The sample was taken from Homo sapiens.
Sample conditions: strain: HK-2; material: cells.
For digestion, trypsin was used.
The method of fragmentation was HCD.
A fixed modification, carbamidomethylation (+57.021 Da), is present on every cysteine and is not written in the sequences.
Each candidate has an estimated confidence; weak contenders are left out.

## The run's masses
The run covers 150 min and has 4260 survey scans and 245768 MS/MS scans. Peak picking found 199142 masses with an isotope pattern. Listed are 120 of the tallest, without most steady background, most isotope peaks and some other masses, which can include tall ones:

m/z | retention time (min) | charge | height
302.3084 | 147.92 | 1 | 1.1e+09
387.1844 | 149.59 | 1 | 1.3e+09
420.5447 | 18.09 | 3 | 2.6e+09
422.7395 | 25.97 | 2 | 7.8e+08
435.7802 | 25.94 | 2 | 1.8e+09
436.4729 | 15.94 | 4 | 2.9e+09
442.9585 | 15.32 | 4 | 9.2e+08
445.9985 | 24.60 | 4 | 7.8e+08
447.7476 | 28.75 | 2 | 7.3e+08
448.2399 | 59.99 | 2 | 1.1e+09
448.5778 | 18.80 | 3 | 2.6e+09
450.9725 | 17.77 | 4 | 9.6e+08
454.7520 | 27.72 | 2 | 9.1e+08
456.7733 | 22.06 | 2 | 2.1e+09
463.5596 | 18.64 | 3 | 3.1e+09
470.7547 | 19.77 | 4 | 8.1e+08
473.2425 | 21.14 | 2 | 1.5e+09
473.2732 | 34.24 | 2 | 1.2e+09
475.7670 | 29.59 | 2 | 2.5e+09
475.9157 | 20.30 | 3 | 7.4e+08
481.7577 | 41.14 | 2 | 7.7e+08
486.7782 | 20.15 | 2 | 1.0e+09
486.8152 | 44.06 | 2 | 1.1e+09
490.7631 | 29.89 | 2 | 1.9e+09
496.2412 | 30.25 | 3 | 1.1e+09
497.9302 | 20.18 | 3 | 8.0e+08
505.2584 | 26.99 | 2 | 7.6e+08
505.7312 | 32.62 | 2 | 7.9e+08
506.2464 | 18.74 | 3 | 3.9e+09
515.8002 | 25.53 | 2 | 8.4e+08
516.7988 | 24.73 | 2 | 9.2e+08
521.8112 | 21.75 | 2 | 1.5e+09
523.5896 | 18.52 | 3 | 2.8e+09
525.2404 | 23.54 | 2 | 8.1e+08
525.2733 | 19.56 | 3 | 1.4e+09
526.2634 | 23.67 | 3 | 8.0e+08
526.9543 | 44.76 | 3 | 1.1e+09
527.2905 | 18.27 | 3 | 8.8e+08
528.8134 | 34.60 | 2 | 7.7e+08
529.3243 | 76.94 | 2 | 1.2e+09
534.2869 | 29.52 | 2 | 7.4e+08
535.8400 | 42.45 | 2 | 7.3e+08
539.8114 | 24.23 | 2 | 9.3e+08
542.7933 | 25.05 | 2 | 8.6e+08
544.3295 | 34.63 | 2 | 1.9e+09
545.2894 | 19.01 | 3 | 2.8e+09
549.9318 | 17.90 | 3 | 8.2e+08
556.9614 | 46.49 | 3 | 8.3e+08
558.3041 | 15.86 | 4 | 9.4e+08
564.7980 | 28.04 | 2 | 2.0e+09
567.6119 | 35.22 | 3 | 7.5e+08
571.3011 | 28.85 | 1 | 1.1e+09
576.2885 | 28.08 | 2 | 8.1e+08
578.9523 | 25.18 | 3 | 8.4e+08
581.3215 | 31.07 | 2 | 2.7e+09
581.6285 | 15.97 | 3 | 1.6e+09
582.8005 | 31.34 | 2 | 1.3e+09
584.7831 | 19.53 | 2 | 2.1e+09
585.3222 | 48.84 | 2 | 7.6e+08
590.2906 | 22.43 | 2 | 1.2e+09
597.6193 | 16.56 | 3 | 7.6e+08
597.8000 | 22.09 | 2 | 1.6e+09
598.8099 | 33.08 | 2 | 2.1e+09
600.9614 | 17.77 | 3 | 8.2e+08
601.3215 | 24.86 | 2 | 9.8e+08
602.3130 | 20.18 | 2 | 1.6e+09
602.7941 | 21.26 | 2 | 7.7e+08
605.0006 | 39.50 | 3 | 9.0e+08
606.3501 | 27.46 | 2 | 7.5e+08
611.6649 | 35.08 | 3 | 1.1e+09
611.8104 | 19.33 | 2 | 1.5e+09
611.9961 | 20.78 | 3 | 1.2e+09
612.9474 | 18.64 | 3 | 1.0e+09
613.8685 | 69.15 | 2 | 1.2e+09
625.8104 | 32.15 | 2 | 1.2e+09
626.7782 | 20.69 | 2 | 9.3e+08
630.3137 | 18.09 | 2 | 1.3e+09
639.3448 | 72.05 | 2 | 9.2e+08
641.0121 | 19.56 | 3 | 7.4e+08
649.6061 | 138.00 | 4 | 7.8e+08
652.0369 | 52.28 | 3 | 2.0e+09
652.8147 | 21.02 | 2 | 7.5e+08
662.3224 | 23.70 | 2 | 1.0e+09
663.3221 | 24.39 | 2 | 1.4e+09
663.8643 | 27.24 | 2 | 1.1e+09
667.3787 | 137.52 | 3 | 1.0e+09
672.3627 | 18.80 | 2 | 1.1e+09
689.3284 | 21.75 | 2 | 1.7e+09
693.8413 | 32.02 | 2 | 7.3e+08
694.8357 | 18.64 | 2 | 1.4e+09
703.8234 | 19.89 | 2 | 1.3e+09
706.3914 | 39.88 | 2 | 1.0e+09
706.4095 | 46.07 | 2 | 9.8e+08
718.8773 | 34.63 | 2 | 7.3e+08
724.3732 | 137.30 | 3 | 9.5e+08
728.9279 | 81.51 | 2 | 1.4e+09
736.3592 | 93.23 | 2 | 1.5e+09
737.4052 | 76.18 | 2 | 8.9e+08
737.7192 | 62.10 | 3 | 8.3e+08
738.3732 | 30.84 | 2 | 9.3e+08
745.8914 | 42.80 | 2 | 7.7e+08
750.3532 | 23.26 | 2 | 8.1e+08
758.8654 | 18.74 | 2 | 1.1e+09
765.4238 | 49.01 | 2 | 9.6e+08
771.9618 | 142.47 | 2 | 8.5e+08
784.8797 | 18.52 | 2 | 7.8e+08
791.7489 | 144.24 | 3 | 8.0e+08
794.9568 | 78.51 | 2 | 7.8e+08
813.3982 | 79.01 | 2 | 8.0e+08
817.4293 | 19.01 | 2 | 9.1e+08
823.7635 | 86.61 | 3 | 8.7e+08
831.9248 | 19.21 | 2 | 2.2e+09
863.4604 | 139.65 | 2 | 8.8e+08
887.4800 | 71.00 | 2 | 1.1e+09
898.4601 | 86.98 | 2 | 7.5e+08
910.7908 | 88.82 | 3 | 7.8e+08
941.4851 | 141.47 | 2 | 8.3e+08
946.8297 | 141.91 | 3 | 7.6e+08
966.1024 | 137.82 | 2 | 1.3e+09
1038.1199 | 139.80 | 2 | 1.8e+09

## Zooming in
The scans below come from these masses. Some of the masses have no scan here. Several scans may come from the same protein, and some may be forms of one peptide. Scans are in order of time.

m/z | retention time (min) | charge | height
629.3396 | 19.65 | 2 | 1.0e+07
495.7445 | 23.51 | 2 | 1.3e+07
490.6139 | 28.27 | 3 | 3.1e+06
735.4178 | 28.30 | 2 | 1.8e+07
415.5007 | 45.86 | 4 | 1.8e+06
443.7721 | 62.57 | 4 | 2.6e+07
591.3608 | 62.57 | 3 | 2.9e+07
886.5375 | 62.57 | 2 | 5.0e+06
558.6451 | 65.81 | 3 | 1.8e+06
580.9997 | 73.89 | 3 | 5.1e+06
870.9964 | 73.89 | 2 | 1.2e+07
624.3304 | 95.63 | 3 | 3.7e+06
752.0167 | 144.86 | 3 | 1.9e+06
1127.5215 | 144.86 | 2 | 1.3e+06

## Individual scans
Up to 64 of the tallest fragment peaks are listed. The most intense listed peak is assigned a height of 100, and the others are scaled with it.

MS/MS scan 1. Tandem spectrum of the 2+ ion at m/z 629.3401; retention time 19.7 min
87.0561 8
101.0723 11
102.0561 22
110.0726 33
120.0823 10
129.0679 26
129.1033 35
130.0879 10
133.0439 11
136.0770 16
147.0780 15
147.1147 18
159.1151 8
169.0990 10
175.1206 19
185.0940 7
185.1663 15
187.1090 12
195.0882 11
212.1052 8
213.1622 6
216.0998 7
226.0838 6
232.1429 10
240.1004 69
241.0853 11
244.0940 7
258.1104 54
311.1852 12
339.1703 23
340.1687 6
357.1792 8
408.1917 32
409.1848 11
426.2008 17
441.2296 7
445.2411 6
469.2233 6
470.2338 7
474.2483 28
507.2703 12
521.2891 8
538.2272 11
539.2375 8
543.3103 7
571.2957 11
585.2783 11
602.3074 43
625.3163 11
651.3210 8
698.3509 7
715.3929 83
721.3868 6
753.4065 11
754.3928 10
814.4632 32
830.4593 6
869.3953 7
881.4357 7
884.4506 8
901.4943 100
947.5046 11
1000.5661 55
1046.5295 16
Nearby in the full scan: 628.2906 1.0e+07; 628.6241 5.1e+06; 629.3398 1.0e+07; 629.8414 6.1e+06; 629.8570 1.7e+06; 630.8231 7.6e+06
What each peak is: 87.0561 = imm N | 101.0723 = imm Q | 102.0561 = a1 | 159.1151 = internal VS-CO | 169.0990 = internal VS-H2O | 175.1206 = y1 | 185.1663 = internal VL-CO | 187.1090 = internal VS | 213.1622 = internal VL | 232.1429 = y2 | 240.1004 = b2-H2O | 241.0853 = b2-NH3 | 258.1104 = b2 | 339.1703 = b3-H2O | 357.1792 = b3 | 426.2008 = b4-H2O | 474.2483 = y4 | 585.2783 = y5-NH3 | 602.3074 = y5 | 715.3929 = y6 | 814.4632 = y7 | 901.4943 = y8 | 1000.5661 = y9
Proposed peptides:
* EQVSVLQNQGR (very strong)
From: Delta-1-pyrroline-5-carboxylate synthase (ALDH18A1, P54886)

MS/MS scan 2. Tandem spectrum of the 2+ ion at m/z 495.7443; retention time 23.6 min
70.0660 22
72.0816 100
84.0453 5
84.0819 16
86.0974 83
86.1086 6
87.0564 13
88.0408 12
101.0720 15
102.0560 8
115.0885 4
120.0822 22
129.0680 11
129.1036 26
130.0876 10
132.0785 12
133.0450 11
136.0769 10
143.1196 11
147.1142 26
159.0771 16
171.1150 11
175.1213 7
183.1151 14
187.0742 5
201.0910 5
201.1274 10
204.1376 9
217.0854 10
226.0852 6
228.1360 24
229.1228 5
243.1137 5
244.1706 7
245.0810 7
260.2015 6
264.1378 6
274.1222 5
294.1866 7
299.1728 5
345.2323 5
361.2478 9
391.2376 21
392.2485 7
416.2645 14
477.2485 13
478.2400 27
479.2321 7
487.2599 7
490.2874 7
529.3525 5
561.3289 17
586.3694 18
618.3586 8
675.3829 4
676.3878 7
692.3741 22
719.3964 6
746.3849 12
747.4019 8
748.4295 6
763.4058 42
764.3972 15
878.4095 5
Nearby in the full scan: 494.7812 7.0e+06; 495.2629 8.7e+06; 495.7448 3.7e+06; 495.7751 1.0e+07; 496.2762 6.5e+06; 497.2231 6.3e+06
What each peak is: 84.0453 = imm E-H2O | 86.0974 = imm L/I | 88.0408 = a1 | 102.0560 = imm E | 133.0450 = imm C(cam) | 175.1213 = y1 | 217.0854 = a2 | 245.0810 = b2 | 345.2323 = y3 | 416.2645 = y4 | 529.3525 = y5 | 586.3694 = y6 | 746.3849 = y7
Proposed peptides:
* DECGLALGR (moderate)
From: Delta-1-pyrroline-5-carboxylate synthase (ALDH18A1, P54886), if the peptide is right

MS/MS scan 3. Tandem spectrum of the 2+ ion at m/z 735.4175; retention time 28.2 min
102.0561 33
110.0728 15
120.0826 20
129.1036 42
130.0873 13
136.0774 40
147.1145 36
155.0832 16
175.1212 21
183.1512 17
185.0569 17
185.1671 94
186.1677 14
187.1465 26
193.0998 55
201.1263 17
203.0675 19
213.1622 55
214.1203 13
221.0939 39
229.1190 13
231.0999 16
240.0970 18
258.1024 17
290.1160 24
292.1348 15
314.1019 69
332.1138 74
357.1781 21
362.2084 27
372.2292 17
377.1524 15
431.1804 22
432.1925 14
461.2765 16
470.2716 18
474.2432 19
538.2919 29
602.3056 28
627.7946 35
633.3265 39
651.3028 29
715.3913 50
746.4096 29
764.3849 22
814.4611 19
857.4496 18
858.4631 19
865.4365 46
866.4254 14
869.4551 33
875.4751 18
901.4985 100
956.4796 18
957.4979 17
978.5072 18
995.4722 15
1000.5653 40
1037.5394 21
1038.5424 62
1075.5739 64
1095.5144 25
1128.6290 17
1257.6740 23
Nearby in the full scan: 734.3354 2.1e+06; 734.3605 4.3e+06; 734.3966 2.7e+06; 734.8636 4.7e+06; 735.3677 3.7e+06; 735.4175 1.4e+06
Relative to scan 1, the neutral mass is about 212.15 Da heavier. Shared peaks include that scan's y1, y4, y5, y6, y7, y8 and y9. Shifted by that mass: that scan's b2 to 470.2716 (b4 here).
What each peak is: 102.0561 = imm E | 175.1212 = y1 | 185.1671 = a2 | 213.1622 = b2 | 357.1781 = internal VEQ | 470.2716 = b4 | 474.2432 = y4 | 602.3056 = y5 | 715.3913 = y6 | 814.4611 = y7 | 901.4985 = y8 | 1000.5653 = y9 | 1128.6290 = y10 | 1257.6740 = y11
Proposed peptides:
* IVEQVSVLQNQGR (very strong)
From: Delta-1-pyrroline-5-carboxylate synthase (ALDH18A1, P54886)

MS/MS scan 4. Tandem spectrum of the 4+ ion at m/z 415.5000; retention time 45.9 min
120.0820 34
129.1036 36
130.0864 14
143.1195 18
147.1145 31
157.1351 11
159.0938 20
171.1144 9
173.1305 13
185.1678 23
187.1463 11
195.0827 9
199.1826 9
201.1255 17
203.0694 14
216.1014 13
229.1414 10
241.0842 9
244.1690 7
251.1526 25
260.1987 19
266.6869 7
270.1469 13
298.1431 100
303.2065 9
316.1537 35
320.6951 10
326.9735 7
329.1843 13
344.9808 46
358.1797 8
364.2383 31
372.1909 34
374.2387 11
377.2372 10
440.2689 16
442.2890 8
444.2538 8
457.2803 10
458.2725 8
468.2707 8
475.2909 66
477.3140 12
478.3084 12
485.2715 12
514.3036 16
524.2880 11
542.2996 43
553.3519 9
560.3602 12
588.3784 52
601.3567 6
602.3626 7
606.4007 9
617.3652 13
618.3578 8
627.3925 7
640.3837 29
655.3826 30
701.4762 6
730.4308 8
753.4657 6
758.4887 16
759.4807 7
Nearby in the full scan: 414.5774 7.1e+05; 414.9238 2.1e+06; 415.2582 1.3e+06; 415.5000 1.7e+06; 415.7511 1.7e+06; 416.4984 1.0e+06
What each peak is: 129.1036 = y1-H2O | 130.0864 = y1-NH3 | 147.1145 = y1 | 251.1526 = b2 | 303.2065 = y3 | 320.6951 = y6++ | 364.2383 = b3 | 377.2372 = y7++ | 440.2689 = y4 | 468.2707 = y9-H2O++ | 553.3519 = y5 | 560.3602 = b5-H2O | 601.3567 = b11-H2O++ | 640.3837 = y6 | 753.4657 = y7
Proposed peptides:
* LHLLTQEALSIHGVK (very strong)
From: Delta-1-pyrroline-5-carboxylate synthase (ALDH18A1, P54886)

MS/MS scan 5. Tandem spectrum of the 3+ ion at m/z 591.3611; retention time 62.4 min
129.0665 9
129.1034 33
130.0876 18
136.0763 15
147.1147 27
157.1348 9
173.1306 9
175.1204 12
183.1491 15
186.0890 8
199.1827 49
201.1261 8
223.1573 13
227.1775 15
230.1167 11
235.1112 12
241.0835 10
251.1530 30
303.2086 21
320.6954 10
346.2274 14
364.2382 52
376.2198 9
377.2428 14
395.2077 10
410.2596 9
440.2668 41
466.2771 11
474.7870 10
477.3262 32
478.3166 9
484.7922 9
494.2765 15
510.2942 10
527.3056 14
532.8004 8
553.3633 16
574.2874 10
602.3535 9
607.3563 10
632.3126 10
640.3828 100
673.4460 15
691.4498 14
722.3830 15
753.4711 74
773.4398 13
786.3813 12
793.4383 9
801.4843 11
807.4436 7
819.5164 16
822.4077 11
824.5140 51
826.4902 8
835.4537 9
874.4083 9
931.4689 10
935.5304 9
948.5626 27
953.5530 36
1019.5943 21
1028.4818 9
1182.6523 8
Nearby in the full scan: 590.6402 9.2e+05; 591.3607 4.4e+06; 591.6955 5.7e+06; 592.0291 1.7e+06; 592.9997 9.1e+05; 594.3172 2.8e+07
Against scan 4, this peptide measures about 113.09 Da heavier. Shared peaks include scan 4's y1, y3, y4, y6, y6++, y7 and y7++. Shifted by that mass: that scan's b2 to 364.2382 (b3 here), b3 to 477.3262 (b4 here).
What each peak is: 129.1034 = y1-H2O | 130.0876 = y1-NH3 | 147.1147 = y1 | 173.1306 = internal LS-CO | 199.1827 = a2 | 201.1261 = internal LS | 223.1573 = internal LH-CO | 227.1775 = b2 | 230.1167 = internal TQ | 251.1530 = internal LH | 303.2086 = y3 | 320.6954 = y6++ | 346.2274 = b6++ | 364.2382 = b3 | 377.2428 = y7++ | 395.2077 = internal SIHG | 410.2596 = b7++ | 440.2668 = y4 | 466.2771 = b8-NH3++ | 474.7870 = b8++ | 477.3262 = b4 | 510.2942 = b9++ | 532.8004 = y10-NH3++ | 640.3828 = y6 | 673.4460 = b6-H2O | 691.4498 = b6 | 753.4711 = y7 | 773.4398 = y14++ | 819.5164 = b7 | 824.5140 = y8 | 935.5304 = y9-H2O | 948.5626 = b8 | 953.5530 = y9 | 1019.5943 = b9 | 1182.6523 = y11
Proposed peptides:
* ILHLLTQEALSIHGVK (very strong)
From: Delta-1-pyrroline-5-carboxylate synthase (ALDH18A1, P54886)

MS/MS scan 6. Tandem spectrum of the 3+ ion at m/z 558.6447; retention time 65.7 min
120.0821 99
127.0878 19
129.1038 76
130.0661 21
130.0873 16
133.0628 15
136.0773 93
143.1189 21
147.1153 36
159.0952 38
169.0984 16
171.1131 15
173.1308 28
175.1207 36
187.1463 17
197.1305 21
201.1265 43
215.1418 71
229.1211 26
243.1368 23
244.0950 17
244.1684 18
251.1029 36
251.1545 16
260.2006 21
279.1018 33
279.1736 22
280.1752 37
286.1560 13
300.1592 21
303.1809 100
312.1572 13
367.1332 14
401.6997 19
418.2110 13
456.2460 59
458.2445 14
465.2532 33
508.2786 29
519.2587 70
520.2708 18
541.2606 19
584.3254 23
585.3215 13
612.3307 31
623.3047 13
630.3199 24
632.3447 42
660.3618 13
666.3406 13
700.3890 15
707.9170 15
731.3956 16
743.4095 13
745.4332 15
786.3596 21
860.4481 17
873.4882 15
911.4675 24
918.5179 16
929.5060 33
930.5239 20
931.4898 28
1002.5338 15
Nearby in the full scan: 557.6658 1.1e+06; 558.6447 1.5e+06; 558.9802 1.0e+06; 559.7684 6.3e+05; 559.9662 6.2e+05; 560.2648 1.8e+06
What each peak is: 175.1207 = y1 | 215.1418 = a2 | 243.1368 = b2 | 286.1560 = y2-NH3 | 300.1592 = internal LAD | 303.1809 = y2 | 418.2110 = y3 | 456.2460 = b8-H2O++ | 465.2532 = b8++ | 519.2587 = y4 | 612.3307 = b5-H2O | 632.3447 = y5 | 745.4332 = y6 | 860.4481 = y7 | 911.4675 = b8-H2O | 929.5060 = b8 | 931.4898 = y8
Proposed peptides:
* EIIHHLADLLTDQR (very strong)
From: Delta-1-pyrroline-5-carboxylate synthase (ALDH18A1, P54886)

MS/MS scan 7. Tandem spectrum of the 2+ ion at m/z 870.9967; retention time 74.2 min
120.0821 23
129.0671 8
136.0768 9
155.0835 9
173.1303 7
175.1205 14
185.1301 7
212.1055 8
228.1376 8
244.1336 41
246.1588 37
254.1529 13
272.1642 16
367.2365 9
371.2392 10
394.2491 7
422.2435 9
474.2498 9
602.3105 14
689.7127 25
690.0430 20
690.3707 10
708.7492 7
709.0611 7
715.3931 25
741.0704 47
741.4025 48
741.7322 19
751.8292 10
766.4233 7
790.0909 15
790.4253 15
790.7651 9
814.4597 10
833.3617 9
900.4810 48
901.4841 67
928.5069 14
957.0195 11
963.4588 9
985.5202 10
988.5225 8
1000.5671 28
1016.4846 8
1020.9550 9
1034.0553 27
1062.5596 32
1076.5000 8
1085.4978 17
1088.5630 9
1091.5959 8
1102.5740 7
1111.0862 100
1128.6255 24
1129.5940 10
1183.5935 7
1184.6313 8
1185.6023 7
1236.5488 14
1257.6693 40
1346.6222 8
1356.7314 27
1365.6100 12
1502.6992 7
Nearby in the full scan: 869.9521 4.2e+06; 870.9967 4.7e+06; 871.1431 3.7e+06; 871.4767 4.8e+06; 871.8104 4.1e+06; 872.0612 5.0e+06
Against scan 3, this peptide measures about 271.16 Da heavier. Shared peaks include that scan's y4, y5, y6, y7, y8, y9, y10 and y11.
What each peak is: 175.1205 = y1 | 185.1301 = b2 | 254.1529 = b3-H2O | 272.1642 = b3 | 367.2365 = b4-H2O | 474.2498 = y4 | 602.3105 = y5 | 715.3931 = y6 | 814.4597 = y7 | 901.4841 = y8 | 1000.5671 = y9 | 1128.6255 = y10 | 1257.6693 = y11 | 1356.7314 = y12
Proposed peptides:
* LASIVEQVSVLQNQGR (very strong)
From: Delta-1-pyrroline-5-carboxylate synthase (ALDH18A1, P54886)

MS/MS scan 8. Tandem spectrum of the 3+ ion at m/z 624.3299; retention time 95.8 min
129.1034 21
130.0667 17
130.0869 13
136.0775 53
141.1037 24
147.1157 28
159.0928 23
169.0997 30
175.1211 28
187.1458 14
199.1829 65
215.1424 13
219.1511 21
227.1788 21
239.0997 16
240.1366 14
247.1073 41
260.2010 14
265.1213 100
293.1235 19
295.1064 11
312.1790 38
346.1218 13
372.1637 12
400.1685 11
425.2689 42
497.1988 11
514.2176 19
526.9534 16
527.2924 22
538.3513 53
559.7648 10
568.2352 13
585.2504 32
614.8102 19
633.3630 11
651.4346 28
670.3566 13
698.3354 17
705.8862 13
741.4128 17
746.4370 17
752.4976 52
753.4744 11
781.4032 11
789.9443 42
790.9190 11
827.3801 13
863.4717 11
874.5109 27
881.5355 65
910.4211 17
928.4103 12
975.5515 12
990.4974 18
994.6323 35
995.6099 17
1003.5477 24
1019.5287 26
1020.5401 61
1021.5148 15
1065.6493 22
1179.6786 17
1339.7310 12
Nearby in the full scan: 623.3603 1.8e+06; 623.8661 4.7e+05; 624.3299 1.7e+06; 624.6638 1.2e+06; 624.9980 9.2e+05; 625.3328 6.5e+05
What each peak is: 136.0775 = imm Y | 175.1211 = y1 | 240.1366 = internal PAA | 265.1213 = a2 | 312.1790 = y2 | 346.1218 = internal ACN | 372.1637 = b3-H2O | 400.1685 = internal PAAC | 425.2689 = y3 | 526.9534 = y14+++ | 527.2924 = y14+++ iso1 | 538.3513 = y4 | 585.2504 = internal PAACNA | 651.4346 = y5 | 670.3566 = y11++ | 705.8862 = y12++ | 741.4128 = y13++ | 752.4976 = y6 | 781.4032 = y14-NH3++ | 789.9443 = y14++ | 881.5355 = y7 | 994.6323 = y8 | 1065.6493 = y9 | 1179.6786 = y10 | 1339.7310 = y11
Proposed peptides:
* EYPAACNALETLLIHR (very strong)
From: Delta-1-pyrroline-5-carboxylate synthase (ALDH18A1, P54886)

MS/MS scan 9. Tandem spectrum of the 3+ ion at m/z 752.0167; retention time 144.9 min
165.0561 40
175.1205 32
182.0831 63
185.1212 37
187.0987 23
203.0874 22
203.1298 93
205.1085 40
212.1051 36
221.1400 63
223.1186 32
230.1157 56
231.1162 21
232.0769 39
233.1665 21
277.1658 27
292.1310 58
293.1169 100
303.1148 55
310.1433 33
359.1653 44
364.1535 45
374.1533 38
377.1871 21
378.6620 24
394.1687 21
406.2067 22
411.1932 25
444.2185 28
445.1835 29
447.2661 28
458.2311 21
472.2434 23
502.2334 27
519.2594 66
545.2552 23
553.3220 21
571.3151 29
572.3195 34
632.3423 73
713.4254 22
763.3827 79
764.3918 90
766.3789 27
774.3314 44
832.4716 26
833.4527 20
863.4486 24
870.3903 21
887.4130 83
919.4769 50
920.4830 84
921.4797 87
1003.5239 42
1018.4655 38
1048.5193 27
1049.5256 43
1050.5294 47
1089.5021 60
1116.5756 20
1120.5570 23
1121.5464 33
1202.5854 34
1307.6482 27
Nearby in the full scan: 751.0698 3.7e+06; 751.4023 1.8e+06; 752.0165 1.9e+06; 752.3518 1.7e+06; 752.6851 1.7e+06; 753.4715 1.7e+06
What each peak is: 182.0831 = y1 | 232.0769 = b2 | 292.1310 = y2-H2O | 293.1169 = y2-NH3 | 303.1148 = b3 | 310.1433 = y2 | 364.1535 = internal YEA | 374.1533 = b4 | 377.1871 = internal FTQ | 394.1687 = y3-NH3 | 411.1932 = y3 | 445.1835 = b5 | 774.3314 = b9 | 870.3903 = b10-NH3 | 887.4130 = b10 | 1018.4655 = b11 | 1089.5021 = b12 | 1202.5854 = b13
Proposed peptides:
* ACAAAGQSGLMALYEAMFTQY (very strong)
From: Delta-1-pyrroline-5-carboxylate synthase (ALDH18A1, P54886)

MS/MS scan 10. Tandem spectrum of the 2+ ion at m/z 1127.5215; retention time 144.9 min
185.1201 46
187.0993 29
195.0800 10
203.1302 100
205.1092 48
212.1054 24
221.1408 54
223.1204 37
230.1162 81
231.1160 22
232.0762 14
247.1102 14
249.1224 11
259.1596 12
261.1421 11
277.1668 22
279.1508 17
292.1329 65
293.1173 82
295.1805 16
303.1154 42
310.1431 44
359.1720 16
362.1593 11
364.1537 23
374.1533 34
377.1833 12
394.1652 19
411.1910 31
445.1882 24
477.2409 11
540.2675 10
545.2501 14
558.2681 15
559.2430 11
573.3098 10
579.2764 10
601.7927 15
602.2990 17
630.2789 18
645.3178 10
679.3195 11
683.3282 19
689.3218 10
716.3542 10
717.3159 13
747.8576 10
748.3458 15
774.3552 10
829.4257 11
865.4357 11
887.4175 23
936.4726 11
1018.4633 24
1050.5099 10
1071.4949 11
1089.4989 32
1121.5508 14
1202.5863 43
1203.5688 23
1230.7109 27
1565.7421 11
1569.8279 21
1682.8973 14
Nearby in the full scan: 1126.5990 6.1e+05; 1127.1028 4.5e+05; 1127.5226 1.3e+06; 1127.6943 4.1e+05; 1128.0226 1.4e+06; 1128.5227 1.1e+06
Same neutral mass as scan 9, in a different charge state and at about the same time. Shared peaks include that scan's b4, b5, b10, b11, b12, b13, y2 and y3.
What each peak is: 232.0762 = b2 | 292.1329 = y2-H2O | 293.1173 = y2-NH3 | 303.1154 = b3 | 310.1431 = y2 | 364.1537 = internal YEA | 374.1533 = b4 | 377.1833 = internal FTQ | 394.1652 = y3-NH3 | 411.1910 = y3 | 445.1882 = b5 | 477.2409 = internal ALYE | 558.2681 = y4 | 630.2789 = b7 | 717.3159 = b8 | 887.4175 = b10 | 1018.4633 = b11 | 1071.4949 = b12-H2O | 1089.4989 = b12 | 1202.5863 = b13 | 1565.7421 = b16
Proposed peptides:
* ACAAAGQSGLMALYEAMFTQY (very strong)
From: Delta-1-pyrroline-5-carboxylate synthase (ALDH18A1, P54886)

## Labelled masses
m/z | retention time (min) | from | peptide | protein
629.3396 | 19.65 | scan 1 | EQVSVLQNQGR | ALDH18A1
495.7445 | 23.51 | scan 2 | DECGLALGR (uncertain) | ALDH18A1, if the peptide is right
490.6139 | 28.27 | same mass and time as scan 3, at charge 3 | IVEQVSVLQNQGR | ALDH18A1
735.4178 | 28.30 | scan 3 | IVEQVSVLQNQGR | ALDH18A1
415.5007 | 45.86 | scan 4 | LHLLTQEALSIHGVK | ALDH18A1
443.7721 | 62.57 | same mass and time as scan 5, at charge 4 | ILHLLTQEALSIHGVK | ALDH18A1
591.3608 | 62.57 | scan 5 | ILHLLTQEALSIHGVK | ALDH18A1
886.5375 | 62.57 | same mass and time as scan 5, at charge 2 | ILHLLTQEALSIHGVK | ALDH18A1
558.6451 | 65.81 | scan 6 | EIIHHLADLLTDQR | ALDH18A1
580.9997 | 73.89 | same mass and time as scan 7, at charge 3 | LASIVEQVSVLQNQGR | ALDH18A1
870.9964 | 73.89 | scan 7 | LASIVEQVSVLQNQGR | ALDH18A1
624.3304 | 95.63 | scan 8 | EYPAACNALETLLIHR | ALDH18A1
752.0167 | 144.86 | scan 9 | ACAAAGQSGLMALYEAMFTQY | ALDH18A1
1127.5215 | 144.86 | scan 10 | ACAAAGQSGLMALYEAMFTQY | ALDH18A1

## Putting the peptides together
- Scans 1, 3, 4, 5, 6, 7, 8, 9 and 10: 8 peptides of Delta-1-pyrroline-5-carboxylate synthase (ALDH18A1, P54886). These scans cover residues 95-110, 160-180, 387-400, 515-530 and 607-622 of its 795 residues. Scan 2 may belong here too.